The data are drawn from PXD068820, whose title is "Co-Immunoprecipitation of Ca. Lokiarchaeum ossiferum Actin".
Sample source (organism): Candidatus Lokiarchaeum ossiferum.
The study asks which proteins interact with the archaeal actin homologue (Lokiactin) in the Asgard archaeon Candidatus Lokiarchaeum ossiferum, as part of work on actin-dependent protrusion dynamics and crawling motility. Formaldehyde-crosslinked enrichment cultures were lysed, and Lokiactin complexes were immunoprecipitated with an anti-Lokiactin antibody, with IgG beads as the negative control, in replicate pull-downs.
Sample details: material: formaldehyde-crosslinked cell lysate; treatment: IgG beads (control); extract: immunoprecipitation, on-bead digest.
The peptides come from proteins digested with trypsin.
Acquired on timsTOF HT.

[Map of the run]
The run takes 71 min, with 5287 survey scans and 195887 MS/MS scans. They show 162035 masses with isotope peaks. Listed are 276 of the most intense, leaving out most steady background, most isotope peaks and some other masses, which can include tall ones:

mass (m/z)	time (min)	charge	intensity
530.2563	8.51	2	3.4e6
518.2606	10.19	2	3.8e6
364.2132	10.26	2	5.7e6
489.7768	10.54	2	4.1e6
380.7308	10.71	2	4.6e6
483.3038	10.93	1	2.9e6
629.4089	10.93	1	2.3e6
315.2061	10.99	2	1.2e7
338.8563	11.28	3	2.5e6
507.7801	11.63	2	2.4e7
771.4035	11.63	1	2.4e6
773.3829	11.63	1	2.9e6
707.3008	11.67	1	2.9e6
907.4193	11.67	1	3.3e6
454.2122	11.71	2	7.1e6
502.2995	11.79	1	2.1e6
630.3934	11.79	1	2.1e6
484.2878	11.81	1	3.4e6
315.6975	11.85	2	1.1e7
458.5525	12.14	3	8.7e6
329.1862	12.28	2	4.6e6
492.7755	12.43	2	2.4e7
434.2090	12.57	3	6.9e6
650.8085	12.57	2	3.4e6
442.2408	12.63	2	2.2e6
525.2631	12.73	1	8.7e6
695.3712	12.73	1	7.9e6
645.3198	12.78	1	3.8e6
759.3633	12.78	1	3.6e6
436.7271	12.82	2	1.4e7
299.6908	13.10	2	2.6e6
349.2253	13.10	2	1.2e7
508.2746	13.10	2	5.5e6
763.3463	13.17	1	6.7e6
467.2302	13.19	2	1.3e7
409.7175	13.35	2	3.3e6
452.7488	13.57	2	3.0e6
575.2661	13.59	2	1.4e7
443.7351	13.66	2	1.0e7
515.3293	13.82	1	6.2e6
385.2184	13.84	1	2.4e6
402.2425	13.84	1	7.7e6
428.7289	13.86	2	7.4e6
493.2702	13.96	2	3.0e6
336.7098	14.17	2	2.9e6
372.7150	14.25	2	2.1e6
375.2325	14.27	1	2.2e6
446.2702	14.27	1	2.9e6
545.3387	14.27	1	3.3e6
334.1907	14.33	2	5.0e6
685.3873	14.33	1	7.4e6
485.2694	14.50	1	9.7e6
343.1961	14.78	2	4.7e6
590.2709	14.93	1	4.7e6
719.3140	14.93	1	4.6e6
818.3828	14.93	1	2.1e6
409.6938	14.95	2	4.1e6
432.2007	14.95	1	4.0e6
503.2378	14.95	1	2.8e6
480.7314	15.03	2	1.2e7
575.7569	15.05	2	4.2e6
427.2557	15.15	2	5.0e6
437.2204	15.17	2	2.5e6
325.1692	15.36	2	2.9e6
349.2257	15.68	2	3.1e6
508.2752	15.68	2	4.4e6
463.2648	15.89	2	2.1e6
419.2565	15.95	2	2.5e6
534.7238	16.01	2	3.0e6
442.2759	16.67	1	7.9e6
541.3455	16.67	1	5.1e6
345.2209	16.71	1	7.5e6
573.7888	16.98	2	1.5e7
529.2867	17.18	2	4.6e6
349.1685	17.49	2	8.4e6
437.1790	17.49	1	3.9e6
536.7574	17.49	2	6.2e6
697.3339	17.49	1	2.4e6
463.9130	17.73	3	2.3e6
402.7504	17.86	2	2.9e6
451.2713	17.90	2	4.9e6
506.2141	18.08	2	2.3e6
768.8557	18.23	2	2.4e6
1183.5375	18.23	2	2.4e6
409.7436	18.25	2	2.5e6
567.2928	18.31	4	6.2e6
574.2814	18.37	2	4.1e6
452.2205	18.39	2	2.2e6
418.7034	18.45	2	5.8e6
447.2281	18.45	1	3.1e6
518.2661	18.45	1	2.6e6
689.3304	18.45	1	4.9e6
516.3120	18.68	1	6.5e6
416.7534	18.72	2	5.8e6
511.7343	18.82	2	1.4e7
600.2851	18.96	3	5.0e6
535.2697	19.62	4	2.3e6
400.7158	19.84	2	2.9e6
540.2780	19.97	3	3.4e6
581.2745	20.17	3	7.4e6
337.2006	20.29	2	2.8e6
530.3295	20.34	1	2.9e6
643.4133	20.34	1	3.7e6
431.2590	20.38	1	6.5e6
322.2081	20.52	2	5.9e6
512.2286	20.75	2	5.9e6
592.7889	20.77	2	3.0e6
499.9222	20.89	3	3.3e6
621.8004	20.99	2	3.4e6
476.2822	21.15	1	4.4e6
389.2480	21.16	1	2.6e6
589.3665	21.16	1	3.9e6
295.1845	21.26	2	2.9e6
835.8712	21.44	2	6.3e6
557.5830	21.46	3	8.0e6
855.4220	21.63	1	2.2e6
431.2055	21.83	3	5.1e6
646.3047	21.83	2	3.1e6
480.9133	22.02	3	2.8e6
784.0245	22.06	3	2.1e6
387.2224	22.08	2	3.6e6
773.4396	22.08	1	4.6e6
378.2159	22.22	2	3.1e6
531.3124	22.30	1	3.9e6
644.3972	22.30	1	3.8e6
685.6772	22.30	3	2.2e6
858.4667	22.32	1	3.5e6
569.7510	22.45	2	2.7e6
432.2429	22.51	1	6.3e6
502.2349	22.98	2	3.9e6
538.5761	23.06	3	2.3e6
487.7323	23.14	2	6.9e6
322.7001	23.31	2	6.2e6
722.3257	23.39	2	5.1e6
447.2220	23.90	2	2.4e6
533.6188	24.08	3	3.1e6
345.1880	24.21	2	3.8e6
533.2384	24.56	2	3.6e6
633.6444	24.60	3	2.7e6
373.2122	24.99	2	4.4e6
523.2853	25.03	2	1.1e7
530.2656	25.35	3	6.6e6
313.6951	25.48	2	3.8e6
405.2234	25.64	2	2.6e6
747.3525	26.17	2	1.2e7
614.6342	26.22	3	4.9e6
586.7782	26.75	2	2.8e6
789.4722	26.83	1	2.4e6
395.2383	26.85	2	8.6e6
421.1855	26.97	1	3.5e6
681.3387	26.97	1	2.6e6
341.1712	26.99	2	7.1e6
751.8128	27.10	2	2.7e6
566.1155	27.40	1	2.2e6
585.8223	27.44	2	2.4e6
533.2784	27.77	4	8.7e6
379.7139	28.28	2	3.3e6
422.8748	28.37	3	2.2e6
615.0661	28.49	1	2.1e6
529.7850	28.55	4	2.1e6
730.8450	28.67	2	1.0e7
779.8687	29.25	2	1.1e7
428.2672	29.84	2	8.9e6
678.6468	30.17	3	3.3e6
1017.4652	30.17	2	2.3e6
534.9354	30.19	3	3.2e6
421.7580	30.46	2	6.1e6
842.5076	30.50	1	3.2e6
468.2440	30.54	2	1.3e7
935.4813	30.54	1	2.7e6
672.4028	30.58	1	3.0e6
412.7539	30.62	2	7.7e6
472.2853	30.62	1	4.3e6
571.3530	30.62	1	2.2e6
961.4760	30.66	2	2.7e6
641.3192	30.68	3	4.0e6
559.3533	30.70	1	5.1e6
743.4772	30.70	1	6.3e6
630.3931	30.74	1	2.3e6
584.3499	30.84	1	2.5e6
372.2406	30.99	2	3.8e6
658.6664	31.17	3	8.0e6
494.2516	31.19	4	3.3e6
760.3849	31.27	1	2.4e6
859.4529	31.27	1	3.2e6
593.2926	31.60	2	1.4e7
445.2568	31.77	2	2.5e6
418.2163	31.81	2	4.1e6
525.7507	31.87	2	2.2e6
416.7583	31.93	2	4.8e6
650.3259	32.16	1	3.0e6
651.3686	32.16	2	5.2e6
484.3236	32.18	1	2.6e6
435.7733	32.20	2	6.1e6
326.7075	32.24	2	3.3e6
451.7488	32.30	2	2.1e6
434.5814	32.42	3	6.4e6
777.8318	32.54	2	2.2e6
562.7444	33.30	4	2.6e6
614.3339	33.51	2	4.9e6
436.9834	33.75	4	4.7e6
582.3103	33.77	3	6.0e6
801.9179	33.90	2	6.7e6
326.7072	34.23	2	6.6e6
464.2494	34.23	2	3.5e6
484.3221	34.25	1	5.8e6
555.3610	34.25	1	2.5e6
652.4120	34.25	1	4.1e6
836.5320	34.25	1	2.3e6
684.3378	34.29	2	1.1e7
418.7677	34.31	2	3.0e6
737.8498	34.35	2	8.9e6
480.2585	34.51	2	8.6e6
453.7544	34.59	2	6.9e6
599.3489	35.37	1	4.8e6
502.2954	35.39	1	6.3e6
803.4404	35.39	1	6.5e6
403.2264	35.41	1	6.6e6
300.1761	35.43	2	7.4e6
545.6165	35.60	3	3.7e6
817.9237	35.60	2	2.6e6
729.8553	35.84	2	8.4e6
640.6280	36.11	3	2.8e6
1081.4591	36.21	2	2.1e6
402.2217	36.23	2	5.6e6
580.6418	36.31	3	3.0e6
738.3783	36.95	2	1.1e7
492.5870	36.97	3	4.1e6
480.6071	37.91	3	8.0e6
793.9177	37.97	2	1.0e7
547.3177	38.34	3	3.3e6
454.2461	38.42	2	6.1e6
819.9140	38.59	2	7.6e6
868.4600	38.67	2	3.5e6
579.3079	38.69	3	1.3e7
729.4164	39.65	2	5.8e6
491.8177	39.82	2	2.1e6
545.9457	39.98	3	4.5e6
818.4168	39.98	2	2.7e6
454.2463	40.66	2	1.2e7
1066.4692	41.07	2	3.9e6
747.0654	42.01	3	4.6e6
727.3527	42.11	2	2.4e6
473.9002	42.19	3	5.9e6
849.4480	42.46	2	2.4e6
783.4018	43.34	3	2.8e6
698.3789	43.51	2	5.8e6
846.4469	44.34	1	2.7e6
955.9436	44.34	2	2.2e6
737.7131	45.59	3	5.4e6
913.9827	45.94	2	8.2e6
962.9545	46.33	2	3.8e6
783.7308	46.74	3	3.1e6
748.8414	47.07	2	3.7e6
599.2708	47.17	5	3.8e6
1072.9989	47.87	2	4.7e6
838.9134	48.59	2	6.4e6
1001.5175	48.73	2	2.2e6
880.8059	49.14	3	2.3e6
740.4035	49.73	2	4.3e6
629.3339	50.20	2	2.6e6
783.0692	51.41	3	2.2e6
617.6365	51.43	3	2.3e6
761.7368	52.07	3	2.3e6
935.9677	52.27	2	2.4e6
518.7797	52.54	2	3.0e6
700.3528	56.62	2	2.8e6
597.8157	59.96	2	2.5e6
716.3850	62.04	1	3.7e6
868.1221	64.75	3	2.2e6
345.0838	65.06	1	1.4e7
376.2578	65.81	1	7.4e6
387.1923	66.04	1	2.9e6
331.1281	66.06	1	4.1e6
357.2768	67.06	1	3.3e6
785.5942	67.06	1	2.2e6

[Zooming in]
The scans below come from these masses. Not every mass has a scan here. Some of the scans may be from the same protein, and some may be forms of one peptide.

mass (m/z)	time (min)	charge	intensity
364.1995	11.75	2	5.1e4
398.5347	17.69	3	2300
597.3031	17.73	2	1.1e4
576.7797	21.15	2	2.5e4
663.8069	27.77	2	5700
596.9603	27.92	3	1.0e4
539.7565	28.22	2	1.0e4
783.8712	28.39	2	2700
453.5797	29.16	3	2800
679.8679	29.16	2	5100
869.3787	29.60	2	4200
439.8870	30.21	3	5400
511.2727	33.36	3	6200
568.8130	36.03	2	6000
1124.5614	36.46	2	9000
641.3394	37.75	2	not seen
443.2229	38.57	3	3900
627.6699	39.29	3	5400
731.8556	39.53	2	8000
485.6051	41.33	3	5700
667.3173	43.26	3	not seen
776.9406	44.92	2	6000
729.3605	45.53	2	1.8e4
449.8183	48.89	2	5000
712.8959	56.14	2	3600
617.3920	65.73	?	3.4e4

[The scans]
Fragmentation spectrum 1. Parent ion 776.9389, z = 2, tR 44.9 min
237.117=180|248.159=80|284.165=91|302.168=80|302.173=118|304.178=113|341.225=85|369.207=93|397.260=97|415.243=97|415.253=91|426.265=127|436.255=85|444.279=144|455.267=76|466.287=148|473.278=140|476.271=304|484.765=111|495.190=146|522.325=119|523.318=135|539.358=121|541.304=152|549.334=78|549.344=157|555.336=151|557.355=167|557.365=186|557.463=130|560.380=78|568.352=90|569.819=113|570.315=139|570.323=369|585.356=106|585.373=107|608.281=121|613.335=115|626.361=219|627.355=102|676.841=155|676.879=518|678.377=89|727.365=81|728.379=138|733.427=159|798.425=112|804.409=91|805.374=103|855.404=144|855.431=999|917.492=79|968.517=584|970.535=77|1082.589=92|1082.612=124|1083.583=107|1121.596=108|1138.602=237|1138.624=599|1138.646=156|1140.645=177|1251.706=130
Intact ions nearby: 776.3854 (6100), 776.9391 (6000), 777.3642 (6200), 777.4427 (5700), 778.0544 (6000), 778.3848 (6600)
ID: SITIGLLGANHDITK
Confidence in the match: very strong
Source protein: Elongation factor Tu (NEF87_003365, A0ABY6HU81)
Fragment assignments:
mz,ion
248.16,y2
284.17,b3-H2O
302.17,b3
415.25,b4
476.27,y4
484.77,y9(2+)
541.30,y10(2+)
557.37,a6
569.82,y11(2+)
585.36,b6
613.34,y5
626.36,y12(2+)
676.88,y13(2+)
727.37,y6
733.43,y14(2+)
798.43,y7
855.43,y8
968.52,y9
1121.60,y11-NH3
1138.62,y11
1251.71,y12

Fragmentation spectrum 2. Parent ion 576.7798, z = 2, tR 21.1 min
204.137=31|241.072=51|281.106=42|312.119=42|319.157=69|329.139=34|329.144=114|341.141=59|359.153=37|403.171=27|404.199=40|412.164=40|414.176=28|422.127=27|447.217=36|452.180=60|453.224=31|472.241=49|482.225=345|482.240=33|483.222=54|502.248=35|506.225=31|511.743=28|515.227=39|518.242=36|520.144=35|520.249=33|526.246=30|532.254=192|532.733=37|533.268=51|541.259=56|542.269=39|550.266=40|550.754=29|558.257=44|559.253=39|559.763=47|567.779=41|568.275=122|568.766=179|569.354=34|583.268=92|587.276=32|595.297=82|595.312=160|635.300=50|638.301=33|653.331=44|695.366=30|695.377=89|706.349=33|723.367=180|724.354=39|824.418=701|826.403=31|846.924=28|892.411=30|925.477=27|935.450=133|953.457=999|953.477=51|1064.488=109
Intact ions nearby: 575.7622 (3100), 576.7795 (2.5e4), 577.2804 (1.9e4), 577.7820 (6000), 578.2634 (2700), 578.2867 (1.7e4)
ID: AQETQIYDGK
Confidence in the match: very strong
Source protein: Carboxypeptidase regulatory-like domain-containing protein (NEF87_005053, A0ABY6HZG1)
Fragment assignments:
mz,ion
204.14,y2
312.12,b3-NH3
319.16,y3
329.14,b3
404.20,y7-NH3(2+)
472.24,int ETQI
482.23,y4
532.25,y9-H2O(2+)
541.26,y9(2+)
558.26,b5
567.78,precursor-H2O(2+)
568.28,precursor-NH3(2+)
595.31,y5
653.33,b6-H2O
706.35,y6-NH3
723.37,y6
824.42,y7
935.45,y8-H2O
953.46,y8
1064.49,y9-NH3

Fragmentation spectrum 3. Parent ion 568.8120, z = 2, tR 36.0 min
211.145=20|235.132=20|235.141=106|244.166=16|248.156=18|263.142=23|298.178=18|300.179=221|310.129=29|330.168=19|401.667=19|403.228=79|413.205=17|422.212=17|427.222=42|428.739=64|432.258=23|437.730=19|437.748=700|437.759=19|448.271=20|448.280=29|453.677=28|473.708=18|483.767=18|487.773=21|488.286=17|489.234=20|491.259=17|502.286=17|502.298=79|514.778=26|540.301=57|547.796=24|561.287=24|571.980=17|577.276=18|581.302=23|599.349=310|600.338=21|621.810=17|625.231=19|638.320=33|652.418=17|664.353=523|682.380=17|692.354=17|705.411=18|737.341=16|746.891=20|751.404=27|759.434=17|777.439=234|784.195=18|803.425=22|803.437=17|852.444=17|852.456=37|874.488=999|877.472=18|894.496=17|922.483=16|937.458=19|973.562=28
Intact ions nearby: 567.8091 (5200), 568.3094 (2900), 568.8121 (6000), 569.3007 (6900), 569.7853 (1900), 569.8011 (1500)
ID: YVPISELSTK
Confidence in the match: very strong
Source protein: Carboxypeptidase regulatory-like domain-containing protein (NEF87_005053, A0ABY6HZG1)
Fragment assignments:
mz,ion
211.15,int PI
235.14,a2
248.16,y2
263.14,b2
298.18,int PIS
330.17,int ISE
427.22,int PISE
428.74,y8-H2O(2+)
437.75,y8(2+)
448.28,y4
540.30,int PISEL
664.35,y6
759.43,y7-H2O
777.44,y7
874.49,y8
973.56,y9

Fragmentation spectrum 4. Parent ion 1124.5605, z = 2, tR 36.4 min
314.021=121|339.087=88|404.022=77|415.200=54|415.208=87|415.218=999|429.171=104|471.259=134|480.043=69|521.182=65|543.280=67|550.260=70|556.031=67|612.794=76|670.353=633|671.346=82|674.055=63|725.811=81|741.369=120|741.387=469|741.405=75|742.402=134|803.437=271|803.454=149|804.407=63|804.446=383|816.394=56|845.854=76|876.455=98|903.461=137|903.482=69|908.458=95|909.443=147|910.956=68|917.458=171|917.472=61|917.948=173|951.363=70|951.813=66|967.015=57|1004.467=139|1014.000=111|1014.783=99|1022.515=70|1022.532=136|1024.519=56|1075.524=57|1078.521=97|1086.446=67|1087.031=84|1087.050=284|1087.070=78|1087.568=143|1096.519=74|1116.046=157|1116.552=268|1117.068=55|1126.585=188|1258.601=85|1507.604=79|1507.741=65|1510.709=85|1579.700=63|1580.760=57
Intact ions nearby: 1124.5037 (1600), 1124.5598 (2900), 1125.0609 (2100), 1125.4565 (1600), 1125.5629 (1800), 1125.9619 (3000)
ID: no peptide assigned

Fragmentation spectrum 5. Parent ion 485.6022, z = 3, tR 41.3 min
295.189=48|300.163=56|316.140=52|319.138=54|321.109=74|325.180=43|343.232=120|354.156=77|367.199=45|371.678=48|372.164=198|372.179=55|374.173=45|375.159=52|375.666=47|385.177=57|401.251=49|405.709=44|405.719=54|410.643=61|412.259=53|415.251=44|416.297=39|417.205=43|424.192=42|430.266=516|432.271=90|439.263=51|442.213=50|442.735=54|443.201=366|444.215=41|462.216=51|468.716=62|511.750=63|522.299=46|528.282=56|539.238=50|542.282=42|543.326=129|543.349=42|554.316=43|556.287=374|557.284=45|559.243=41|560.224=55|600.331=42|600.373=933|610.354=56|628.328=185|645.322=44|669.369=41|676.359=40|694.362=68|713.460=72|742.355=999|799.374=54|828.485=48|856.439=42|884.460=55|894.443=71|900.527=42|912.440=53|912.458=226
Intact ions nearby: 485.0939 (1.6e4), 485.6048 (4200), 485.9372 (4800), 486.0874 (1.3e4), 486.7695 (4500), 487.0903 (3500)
ID: AYHAIADLGISPVK
Confidence in the match: very strong
Source protein: Elongation factor Tu (NEF87_003365, A0ABY6HU81)
Fragment assignments:
mz,ion
343.23,y3
354.16,b3-H2O
371.68,b7(2+)
372.16,b3
412.26,y4-H2O
430.27,y4
443.20,b4
543.35,y5
556.29,b5
600.37,y6
713.46,y7
742.36,b7
828.49,y8
884.46,a9
894.44,b9-H2O
912.46,b9

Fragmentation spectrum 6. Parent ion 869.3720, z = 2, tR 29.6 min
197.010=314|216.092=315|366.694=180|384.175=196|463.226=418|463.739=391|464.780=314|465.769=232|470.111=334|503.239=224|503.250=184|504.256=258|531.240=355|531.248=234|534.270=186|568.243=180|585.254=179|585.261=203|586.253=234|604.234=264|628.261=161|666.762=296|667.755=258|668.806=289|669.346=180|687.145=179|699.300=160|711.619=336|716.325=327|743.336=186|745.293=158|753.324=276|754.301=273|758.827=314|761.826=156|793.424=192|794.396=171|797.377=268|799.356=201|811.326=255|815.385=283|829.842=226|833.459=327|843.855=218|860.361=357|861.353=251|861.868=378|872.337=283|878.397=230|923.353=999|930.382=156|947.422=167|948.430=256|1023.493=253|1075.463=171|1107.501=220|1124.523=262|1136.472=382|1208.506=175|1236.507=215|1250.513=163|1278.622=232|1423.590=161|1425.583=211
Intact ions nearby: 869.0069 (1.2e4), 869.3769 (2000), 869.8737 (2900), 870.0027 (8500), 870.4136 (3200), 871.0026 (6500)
ID: NTVDTANVMEC[Carbamidomethyl]GPSDK
Confidence in the match: very strong
Source protein: 4-hydroxybutyrate--CoA ligase 2 (NEF87_001966, A0ABY6HQH4)
Fragment assignments:
mz,ion
503.25,y5
531.24,b5
585.25,b6-NH3
699.30,b7-NH3
716.33,b7
753.32,y14-NH3(2+)
761.83,y14(2+)
797.38,b8-H2O
815.39,b8
860.36,precursor-H2O(2+)
923.35,y8
1075.46,b10
1136.47,y10
1423.59,y13

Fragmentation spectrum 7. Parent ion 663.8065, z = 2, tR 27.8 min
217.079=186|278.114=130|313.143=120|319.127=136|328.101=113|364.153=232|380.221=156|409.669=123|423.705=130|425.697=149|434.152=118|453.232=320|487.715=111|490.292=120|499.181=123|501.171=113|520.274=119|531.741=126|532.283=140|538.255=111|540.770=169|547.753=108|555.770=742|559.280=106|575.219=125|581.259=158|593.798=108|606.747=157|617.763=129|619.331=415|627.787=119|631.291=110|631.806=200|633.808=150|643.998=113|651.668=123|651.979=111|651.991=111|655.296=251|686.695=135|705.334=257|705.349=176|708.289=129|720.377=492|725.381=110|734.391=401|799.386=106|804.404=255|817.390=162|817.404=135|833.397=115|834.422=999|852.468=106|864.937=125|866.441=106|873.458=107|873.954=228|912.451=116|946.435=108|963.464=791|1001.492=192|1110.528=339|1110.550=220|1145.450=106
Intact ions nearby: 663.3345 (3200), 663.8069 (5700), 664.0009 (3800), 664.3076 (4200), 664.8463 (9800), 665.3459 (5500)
ID: SEFENTEETIK
Confidence in the match: very strong
Source protein: Ferritin-like diiron domain-containing protein (NEF87_001683, A0ABY6HPF2)
Fragment assignments:
mz,ion
217.08,b2
364.15,b3
490.29,y4
555.77,y9(2+)
619.33,y5
655.30,precursor-NH3(2+)
708.29,b6
720.38,y6
817.39,y7-NH3
834.42,y7
946.44,y8-NH3
963.46,y8
1110.53,y9

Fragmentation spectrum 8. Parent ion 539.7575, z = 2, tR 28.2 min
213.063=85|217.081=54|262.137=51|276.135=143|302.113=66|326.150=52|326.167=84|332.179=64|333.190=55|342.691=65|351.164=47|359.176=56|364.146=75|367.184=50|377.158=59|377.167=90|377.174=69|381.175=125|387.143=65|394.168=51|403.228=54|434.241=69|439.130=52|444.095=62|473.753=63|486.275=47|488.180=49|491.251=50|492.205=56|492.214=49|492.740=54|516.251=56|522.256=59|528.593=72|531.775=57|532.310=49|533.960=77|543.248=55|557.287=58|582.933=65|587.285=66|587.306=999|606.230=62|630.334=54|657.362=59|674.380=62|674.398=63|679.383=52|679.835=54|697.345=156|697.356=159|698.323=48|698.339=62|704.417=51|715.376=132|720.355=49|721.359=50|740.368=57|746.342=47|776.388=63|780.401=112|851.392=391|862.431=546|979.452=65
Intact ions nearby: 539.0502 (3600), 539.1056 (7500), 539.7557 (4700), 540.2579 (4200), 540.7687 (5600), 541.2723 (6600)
ID: SEFQPIDDK
Confidence in the match: very strong
Source protein: 4-hydroxybutyrate--CoA ligase 2 (NEF87_001966, A0ABY6HQH4)
Fragment assignments:
mz,ion
217.08,b2
262.14,y2
364.15,b3
377.17,y3
492.21,b4
587.31,y5
697.36,y6-H2O
698.34,y6-NH3
862.43,y7

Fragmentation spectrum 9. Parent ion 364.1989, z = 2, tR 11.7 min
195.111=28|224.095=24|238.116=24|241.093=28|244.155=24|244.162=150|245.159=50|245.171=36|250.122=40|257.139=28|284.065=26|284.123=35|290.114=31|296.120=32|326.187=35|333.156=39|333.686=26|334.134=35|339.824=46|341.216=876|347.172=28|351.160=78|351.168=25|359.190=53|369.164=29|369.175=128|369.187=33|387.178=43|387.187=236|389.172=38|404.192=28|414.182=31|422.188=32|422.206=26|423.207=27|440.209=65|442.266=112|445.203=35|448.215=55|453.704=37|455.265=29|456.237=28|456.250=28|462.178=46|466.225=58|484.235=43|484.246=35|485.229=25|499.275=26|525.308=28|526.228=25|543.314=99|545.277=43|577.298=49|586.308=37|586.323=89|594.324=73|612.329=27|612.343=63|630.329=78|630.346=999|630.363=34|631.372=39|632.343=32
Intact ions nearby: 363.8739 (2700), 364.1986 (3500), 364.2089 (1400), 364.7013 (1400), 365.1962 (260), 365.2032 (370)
ID: no peptide assigned

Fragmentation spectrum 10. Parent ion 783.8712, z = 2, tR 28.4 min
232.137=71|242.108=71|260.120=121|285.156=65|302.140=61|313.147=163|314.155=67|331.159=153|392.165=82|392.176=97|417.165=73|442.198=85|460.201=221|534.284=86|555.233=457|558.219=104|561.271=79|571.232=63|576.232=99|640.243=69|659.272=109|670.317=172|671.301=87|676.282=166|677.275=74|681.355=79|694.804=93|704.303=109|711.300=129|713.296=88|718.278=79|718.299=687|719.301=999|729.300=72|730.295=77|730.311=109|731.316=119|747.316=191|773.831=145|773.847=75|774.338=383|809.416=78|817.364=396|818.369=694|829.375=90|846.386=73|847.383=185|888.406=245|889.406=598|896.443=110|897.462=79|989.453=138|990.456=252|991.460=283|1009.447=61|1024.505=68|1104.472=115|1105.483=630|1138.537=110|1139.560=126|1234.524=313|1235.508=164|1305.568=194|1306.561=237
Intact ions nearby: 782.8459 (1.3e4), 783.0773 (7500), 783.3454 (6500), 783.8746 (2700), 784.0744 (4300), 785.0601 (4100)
ID: DIAENQSQFSNVSK
Confidence in the match: strong
Source protein: ATP-dependent endonuclease (NEF87_004852, A0ABY6I0B8)
Fragment assignments:
mz,ion
534.28,y5
561.27,y10-NH3(2+)
671.30,b6
681.36,y6
809.42,y7
896.44,y8
1024.51,y9
1138.54,y10
1234.52,b11

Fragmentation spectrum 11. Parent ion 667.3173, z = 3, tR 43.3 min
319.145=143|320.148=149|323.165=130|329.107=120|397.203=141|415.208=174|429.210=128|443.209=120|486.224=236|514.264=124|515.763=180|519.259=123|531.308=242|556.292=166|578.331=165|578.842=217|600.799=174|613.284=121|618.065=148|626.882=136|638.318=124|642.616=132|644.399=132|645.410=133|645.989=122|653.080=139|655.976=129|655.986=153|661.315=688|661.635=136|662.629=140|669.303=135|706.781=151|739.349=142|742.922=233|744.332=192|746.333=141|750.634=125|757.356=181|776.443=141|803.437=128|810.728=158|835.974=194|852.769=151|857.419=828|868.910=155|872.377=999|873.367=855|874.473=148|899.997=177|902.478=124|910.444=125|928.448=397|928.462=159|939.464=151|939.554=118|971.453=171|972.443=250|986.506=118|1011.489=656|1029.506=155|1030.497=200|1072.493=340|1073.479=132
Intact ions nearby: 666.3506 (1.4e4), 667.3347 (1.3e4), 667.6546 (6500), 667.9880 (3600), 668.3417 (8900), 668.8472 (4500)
ID: GYLHTGDLATVDENGYFK
Confidence in the match: strong
Source protein: 4-hydroxybutyrate--CoA ligase 2 (NEF87_001966, A0ABY6HQH4)
Fragment assignments:
mz,ion
429.21,b8(2+)
486.22,y8(2+)
514.26,y4
613.28,b12-H2O(2+)
661.32,precursor-H2O(3+)
661.64,precursor-NH3(3+)
739.35,y6-H2O
744.33,b7
757.36,y6
857.42,b8
872.38,y7
910.44,b9-H2O
928.45,b9
971.45,y8
1011.49,b10-H2O
1029.51,b10
1072.49,y9

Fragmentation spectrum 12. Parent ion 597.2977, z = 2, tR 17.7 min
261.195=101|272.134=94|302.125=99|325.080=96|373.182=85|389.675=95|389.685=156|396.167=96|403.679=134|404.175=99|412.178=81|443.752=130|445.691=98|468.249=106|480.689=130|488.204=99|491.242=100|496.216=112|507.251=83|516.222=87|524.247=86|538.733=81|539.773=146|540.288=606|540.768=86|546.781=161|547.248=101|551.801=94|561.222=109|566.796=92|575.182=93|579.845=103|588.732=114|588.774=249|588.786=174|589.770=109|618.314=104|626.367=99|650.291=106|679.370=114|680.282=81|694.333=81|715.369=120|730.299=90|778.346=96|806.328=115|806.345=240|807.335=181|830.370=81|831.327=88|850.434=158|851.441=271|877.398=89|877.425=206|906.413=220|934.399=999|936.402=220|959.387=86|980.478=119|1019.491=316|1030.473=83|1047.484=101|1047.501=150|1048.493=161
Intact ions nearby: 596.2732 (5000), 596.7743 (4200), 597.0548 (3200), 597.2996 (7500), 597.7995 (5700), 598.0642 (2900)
ID: DRENYQQLK
Confidence in the match: strong
Source protein: Elongation factor Tu (NEF87_003365, A0ABY6HU81)
Fragment assignments:
mz,ion
272.13,b2
373.18,a3
403.68,b6(2+)
524.25,b8(2+)
588.79,precursor-NH3(2+)
679.37,y5
778.35,a6
806.35,b6
934.40,b7
1019.49,a8
1030.47,b8-NH3
1047.48,b8

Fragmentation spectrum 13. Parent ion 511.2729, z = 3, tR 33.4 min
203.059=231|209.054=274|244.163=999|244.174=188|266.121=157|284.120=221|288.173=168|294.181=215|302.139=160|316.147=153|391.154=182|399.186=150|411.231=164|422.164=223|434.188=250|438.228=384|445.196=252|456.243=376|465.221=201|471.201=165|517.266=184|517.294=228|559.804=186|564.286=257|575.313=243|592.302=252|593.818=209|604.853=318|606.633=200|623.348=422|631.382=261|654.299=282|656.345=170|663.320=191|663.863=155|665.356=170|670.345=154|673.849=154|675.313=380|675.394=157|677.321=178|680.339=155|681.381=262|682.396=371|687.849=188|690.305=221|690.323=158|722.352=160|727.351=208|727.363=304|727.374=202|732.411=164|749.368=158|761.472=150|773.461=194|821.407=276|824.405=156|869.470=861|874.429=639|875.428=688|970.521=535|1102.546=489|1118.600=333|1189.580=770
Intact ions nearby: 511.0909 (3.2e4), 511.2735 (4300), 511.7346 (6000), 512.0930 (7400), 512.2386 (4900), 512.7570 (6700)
ID: VSDLFTSTPKPDPK
Confidence in the match: strong
Source protein: Elongation factor Tu (NEF87_003365, A0ABY6HU81)
Fragment assignments:
mz,ion
244.16,y2
284.12,b3-H2O
302.14,b3
316.15,int SDL
438.23,y4-H2O
456.24,y4
681.38,y6
869.47,y8
970.52,y9

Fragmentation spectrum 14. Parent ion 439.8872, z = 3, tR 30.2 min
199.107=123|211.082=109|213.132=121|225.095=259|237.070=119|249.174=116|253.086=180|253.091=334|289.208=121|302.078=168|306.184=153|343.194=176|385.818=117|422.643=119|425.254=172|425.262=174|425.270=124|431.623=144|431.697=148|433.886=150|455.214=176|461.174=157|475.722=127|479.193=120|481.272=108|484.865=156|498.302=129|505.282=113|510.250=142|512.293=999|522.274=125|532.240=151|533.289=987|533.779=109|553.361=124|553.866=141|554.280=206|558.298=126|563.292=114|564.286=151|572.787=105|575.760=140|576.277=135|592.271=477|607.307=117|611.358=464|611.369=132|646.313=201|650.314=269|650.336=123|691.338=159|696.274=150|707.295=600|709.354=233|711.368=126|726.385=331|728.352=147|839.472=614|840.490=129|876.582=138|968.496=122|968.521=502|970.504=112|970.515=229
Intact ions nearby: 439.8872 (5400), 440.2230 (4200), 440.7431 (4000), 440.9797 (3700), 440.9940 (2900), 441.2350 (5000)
ID: DHPEIDVSHLR
Confidence in the match: very strong
Source protein: 4-hydroxybutyrate--CoA ligase 2 (NEF87_001966, A0ABY6HQH4)
Fragment assignments:
mz,ion
213.13,y3(2+)
225.10,a2
253.09,b2
306.18,y5(2+)
425.26,y3
433.89,precursor-H2O(3+)
455.21,int PEID
461.17,b4-H2O
479.19,b4
512.29,y4
533.29,y9(2+)
554.28,int PEIDV
592.27,b5
611.36,y5
707.30,b6
709.35,y6-NH3
726.39,y6
839.47,y7
968.52,y8

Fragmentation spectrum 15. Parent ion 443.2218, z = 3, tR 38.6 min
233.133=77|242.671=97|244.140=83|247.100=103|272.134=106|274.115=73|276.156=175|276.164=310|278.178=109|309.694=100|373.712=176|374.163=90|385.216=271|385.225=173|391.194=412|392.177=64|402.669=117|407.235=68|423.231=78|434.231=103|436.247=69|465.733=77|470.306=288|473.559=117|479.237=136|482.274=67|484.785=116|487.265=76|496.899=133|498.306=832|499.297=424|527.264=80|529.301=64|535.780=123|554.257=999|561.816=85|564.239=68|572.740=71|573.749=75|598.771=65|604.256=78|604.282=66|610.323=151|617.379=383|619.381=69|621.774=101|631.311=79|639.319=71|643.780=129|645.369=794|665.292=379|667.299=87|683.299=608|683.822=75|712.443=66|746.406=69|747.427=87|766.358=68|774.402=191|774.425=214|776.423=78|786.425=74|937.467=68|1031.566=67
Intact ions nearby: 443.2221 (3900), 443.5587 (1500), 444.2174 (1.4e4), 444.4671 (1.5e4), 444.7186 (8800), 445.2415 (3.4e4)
ID: LRDLFEYDTR
Confidence in the match: very strong
Source protein: ATP-dependent endonuclease (NEF87_004852, A0ABY6I0B8)
Fragment assignments:
mz,ion
244.14,int RD-CO
272.13,int RD
276.16,y2
374.16,y3-NH3
385.22,b3
391.19,y3
470.31,a4
498.31,b4
554.26,y4
617.38,a5
645.37,b5
665.29,y5-H2O
683.30,y5
774.43,b6
937.47,b7

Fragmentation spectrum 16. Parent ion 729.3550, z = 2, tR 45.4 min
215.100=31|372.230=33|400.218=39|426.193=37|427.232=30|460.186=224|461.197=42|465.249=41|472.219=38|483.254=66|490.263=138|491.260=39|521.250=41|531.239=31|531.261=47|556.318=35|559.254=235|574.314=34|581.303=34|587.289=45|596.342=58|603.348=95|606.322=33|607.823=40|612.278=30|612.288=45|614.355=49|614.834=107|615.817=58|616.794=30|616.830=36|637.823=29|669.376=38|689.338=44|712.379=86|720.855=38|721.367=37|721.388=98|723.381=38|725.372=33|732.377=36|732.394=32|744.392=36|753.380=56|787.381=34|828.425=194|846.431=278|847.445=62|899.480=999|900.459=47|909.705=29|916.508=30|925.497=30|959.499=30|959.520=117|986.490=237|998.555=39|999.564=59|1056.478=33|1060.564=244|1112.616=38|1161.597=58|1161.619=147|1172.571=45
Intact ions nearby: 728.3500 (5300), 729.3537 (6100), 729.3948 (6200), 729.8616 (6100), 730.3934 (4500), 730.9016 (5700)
ID: DVMNVPLDEANLK
Confidence in the match: weak
Source protein: 4-hydroxybutyrate--CoA ligase 2 (NEF87_001966, A0ABY6HQH4), if the peptide is right
Fragment assignments:
mz,ion
215.10,b2
460.19,b4
491.26,y9-NH3(2+)
531.26,a5
556.32,y5-H2O
559.25,b5
574.31,y5
689.34,y6
720.86,precursor-NH3(2+)
899.48,y8
998.56,y9
1112.62,y10

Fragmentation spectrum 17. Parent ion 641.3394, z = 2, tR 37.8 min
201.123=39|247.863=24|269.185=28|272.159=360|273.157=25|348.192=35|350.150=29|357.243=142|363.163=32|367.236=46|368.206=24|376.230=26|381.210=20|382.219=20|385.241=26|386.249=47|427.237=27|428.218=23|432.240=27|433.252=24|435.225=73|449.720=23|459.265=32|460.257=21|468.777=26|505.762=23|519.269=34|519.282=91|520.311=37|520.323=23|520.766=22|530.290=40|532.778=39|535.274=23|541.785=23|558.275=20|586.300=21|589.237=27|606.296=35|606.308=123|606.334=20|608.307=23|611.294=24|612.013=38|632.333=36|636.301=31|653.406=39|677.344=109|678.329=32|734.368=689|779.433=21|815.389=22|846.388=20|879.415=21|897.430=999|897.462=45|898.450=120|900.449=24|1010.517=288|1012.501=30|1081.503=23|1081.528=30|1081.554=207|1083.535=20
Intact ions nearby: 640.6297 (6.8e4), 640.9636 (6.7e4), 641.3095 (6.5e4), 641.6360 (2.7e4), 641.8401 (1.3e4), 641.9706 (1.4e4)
ID: SLAIYGASSGLDK
Confidence in the match: very strong
Source protein: Carboxypeptidase regulatory-like domain-containing protein (NEF87_005053, A0ABY6HZG1)
Fragment assignments:
mz,ion
201.12,b2
272.16,b3
348.19,int AIY
367.24,b4-H2O
385.24,b4
432.24,y4
505.76,y10(2+)
519.28,y5
530.29,b5-H2O
606.31,y6
632.33,precursor-H2O(2+)
677.34,y7
734.37,y8
879.42,y9-H2O
897.43,y9
1010.52,y10
1081.55,y11

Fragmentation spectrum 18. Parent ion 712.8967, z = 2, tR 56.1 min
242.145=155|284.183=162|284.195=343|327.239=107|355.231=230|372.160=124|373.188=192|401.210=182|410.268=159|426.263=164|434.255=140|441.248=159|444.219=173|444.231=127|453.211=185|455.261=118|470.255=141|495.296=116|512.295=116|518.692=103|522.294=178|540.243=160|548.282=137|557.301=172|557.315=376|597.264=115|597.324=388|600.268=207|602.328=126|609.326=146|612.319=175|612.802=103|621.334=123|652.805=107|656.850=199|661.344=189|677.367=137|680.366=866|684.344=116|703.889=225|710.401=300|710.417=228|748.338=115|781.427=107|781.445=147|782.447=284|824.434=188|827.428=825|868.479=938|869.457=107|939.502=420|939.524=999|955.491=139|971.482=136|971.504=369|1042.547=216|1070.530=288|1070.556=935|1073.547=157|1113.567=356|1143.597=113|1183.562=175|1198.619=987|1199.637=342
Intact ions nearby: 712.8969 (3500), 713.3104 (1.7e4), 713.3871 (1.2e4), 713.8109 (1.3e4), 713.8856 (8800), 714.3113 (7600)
ID: LLGAMASALYSISK
Confidence in the match: very strong
Source protein: Roadblock/LAMTOR2 domain-containing protein (NEF87_003734, A0ABY6HY26)
Fragment assignments:
mz,ion
284.20,b3
327.24,a4
355.23,b4
373.19,int LGAM
434.26,y4
470.26,y9(2+)
557.32,b6
597.32,y5
703.89,precursor-H2O(2+)
710.40,y6
781.45,y7
868.48,y8
939.52,y9
1070.56,y10
1198.62,y12

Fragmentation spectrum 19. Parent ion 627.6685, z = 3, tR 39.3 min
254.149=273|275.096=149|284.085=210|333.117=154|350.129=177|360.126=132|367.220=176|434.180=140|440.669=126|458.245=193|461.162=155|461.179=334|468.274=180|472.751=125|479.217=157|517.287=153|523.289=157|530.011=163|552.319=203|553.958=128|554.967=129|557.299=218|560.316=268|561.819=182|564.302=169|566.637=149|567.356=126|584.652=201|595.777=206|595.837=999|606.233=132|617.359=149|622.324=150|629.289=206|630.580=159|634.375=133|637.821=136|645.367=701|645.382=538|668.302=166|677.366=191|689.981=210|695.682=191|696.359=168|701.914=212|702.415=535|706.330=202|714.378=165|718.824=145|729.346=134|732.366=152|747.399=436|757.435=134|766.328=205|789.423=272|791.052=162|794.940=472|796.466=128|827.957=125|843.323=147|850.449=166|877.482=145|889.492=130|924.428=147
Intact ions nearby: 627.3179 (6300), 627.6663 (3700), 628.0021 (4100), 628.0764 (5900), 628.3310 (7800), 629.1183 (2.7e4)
ID: EYGELVAAVVHRPPESK
Confidence in the match: very strong
Source protein: 4-hydroxybutyrate--CoA ligase 2 (NEF87_001966, A0ABY6HQH4)
Fragment assignments:
mz,ion
350.13,b3
461.16,b4-H2O
557.30,y5
560.32,y10(2+)
584.65,y16(3+)
595.84,y11(2+)
645.37,y12(2+)
696.36,y6-NH3
701.91,y13(2+)
757.44,y14-H2O(2+)
794.94,y15(2+)
850.45,y7

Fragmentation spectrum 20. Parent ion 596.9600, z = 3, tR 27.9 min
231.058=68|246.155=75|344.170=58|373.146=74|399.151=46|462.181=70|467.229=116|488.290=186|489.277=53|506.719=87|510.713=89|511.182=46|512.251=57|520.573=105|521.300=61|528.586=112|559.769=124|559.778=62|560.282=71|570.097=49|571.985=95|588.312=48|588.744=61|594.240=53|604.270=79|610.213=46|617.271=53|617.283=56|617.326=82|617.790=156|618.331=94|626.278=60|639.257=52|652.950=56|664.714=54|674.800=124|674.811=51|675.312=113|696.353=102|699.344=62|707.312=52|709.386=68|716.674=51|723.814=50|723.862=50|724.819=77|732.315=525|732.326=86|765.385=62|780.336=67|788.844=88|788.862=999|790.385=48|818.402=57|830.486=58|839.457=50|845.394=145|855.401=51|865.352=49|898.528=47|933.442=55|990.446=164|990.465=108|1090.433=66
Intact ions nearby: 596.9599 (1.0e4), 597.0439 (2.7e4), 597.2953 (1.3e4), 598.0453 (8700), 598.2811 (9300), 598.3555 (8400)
ID: VIIDDDKGDNSEIEAR
Confidence in the match: very strong
Source protein: ATP-dependent endonuclease (NEF87_004852, A0ABY6I0B8)
Fragment assignments:
mz,ion
246.16,y2
344.17,y6-NH3(2+)
488.29,y4
559.78,y10(2+)
560.28,y10(2+)+i
617.28,y11(2+)
617.33,y5
674.80,y12(2+)
723.81,y13-NH3(2+)
732.32,y13(2+)
780.34,y14-NH3(2+)
788.86,y14(2+)
818.40,y7
845.39,y15(2+)
933.44,y8
990.45,y9

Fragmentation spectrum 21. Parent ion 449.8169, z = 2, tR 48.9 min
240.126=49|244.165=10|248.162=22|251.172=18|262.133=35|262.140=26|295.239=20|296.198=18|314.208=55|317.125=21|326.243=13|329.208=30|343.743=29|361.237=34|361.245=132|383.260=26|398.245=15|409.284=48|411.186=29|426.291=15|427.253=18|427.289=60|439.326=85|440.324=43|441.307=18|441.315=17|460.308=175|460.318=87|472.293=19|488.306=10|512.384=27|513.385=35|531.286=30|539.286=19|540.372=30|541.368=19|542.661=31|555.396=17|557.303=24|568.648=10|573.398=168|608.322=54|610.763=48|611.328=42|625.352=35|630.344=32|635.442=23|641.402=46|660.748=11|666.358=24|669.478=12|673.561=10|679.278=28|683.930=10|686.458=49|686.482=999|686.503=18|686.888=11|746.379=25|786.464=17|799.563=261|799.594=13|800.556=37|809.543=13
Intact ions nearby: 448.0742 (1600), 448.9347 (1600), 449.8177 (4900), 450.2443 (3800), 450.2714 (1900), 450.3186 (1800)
ID: VILIVLTK
Confidence in the match: very strong
Source protein: Roadblock/LAMTOR2 domain-containing protein (NEF87_003734, A0ABY6HY26)
Fragment assignments:
mz,ion
248.16,y2
296.20,int VLT-H2O
314.21,int VLT
326.24,b3
343.74,y6(2+)
361.25,y3
427.29,int IVLT
439.33,b4
441.31,precursor-NH3(2+)
460.32,y4
555.40,y5-H2O
573.40,y5
686.48,y6
799.56,y7

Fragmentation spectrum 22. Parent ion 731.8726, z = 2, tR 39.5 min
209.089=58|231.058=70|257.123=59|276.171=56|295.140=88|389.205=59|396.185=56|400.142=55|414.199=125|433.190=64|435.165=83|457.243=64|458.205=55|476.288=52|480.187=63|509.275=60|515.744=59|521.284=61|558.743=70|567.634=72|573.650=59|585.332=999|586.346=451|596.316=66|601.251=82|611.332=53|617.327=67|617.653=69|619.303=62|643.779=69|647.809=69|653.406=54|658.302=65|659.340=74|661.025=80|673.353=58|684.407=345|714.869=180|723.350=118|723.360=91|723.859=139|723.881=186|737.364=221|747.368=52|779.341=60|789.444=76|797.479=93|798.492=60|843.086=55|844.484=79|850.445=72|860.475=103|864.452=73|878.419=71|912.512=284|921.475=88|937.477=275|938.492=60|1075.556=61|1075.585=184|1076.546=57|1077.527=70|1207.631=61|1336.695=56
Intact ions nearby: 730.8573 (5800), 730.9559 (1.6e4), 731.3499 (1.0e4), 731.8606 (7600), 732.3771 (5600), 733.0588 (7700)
ID: AGQMYDIVPVQNK
Confidence in the match: very strong
Source protein: Elongation factor Tu (NEF87_003365, A0ABY6HU81)
Fragment assignments:
mz,ion
257.12,b3
585.33,y5
659.34,y11-NH3(2+)
684.41,y6
723.36,precursor-NH3(2+)
723.86,precursor-NH3(2+)+i
779.34,b7
797.48,y7
878.42,b8
912.51,y8
1075.59,y9

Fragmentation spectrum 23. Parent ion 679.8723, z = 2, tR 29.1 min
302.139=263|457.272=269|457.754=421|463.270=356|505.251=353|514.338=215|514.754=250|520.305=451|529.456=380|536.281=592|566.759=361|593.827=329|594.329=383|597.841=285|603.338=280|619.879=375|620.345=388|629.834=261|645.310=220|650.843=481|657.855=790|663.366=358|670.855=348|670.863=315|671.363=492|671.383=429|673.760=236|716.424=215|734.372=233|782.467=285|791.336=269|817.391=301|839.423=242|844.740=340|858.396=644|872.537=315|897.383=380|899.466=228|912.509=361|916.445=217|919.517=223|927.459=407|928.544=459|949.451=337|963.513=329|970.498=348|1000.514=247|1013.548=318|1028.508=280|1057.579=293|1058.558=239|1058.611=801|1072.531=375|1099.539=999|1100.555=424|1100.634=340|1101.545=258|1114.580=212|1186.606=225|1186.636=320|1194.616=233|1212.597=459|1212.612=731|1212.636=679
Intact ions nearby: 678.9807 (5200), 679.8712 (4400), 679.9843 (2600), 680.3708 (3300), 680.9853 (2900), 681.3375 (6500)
ID: TAEEGDRVGLALK
Confidence in the match: very strong
Source protein: Elongation factor Tu (NEF87_003365, A0ABY6HU81)
Fragment assignments:
mz,ion
302.14,b3
514.75,b10(2+)
520.31,y10-H2O(2+)
593.83,y11(2+)
594.33,y11(2+)+i
620.35,y12-H2O(2+)
670.86,precursor-H2O(2+)
671.36,precursor-NH3(2+)
858.40,b8
928.54,y9
1028.51,b10
1057.58,y10
1099.54,b11
1186.64,y11
1194.62,b12-H2O
1212.61,b12

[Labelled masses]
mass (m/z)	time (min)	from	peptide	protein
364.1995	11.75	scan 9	unlabelled	-
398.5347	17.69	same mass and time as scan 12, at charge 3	DRENYQQLK	Elongation factor Tu (A0ABY6HU81)
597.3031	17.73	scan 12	DRENYQQLK	Elongation factor Tu (A0ABY6HU81)
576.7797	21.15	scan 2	AQETQIYDGK	Carboxypeptidase regulatory-like domain-containing protein (A0ABY6HZG1)
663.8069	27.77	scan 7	SEFENTEETIK	Ferritin-like diiron domain-containing protein (A0ABY6HPF2)
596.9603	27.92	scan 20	VIIDDDKGDNSEIEAR	ATP-dependent endonuclease (A0ABY6I0B8)
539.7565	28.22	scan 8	SEFQPIDDK	4-hydroxybutyrate--CoA ligase 2 (A0ABY6HQH4)
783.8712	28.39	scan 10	DIAENQSQFSNVSK	ATP-dependent endonuclease (A0ABY6I0B8)
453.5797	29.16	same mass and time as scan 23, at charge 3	TAEEGDRVGLALK	Elongation factor Tu (A0ABY6HU81)
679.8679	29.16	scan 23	TAEEGDRVGLALK	Elongation factor Tu (A0ABY6HU81)
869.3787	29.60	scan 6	NTVDTANVMEC[Carbamidomethyl]GPSDK	4-hydroxybutyrate--CoA ligase 2 (A0ABY6HQH4)
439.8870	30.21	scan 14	DHPEIDVSHLR	4-hydroxybutyrate--CoA ligase 2 (A0ABY6HQH4)
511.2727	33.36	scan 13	VSDLFTSTPKPDPK	Elongation factor Tu (A0ABY6HU81)
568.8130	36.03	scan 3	YVPISELSTK	Carboxypeptidase regulatory-like domain-containing protein (A0ABY6HZG1)
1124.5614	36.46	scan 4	unlabelled	-
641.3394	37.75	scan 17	SLAIYGASSGLDK	Carboxypeptidase regulatory-like domain-containing protein (A0ABY6HZG1)
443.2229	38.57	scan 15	LRDLFEYDTR	ATP-dependent endonuclease (A0ABY6I0B8)
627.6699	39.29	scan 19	EYGELVAAVVHRPPESK	4-hydroxybutyrate--CoA ligase 2 (A0ABY6HQH4)
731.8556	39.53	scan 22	AGQMYDIVPVQNK	Elongation factor Tu (A0ABY6HU81)
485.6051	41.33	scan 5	AYHAIADLGISPVK	Elongation factor Tu (A0ABY6HU81)
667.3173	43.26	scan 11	GYLHTGDLATVDENGYFK	4-hydroxybutyrate--CoA ligase 2 (A0ABY6HQH4)
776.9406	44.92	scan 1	SITIGLLGANHDITK	Elongation factor Tu (A0ABY6HU81)
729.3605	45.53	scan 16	DVMNVPLDEANLK (only a guess)	4-hydroxybutyrate--CoA ligase 2 (A0ABY6HQH4), if the peptide is right
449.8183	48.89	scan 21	VILIVLTK	Roadblock/LAMTOR2 domain-containing protein (A0ABY6HY26)
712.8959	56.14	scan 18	LLGAMASALYSISK	Roadblock/LAMTOR2 domain-containing protein (A0ABY6HY26)
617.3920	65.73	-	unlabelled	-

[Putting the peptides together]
- Scans 1, 5, 12, 13, 22 and 23: 6 peptides of Elongation factor Tu (NEF87_003365, A0ABY6HU81). These scans cover residues 7-21, 148-156, 159-172, 205-217, 232-244 and 295-308 of its 363 residues.
- Scans 2, 3 and 17: 3 peptides of Carboxypeptidase regulatory-like domain-containing protein (NEF87_005053, A0ABY6HZG1). These scans cover residues 254-263, 854-866 and 1272-1281 of its 1303 residues.
- Scans 6, 8, 11, 14 and 19: 5 peptides of 4-hydroxybutyrate--CoA ligase 2 (NEF87_001966, A0ABY6HQH4). These scans cover residues 212-227, 293-303, 399-425 and 468-484 of its 553 residues. Scan 16 may belong here too.
- Scans 10, 15 and 20: 3 peptides of ATP-dependent endonuclease (NEF87_004852, A0ABY6I0B8). These scans cover residues 209-218, 444-459 and 493-506 of its 591 residues.
- Scans 18 and 21: 2 peptides of Roadblock/LAMTOR2 domain-containing protein (NEF87_003734, A0ABY6HY26). These scans cover residues 50-63 and 94-101 of its 125 residues.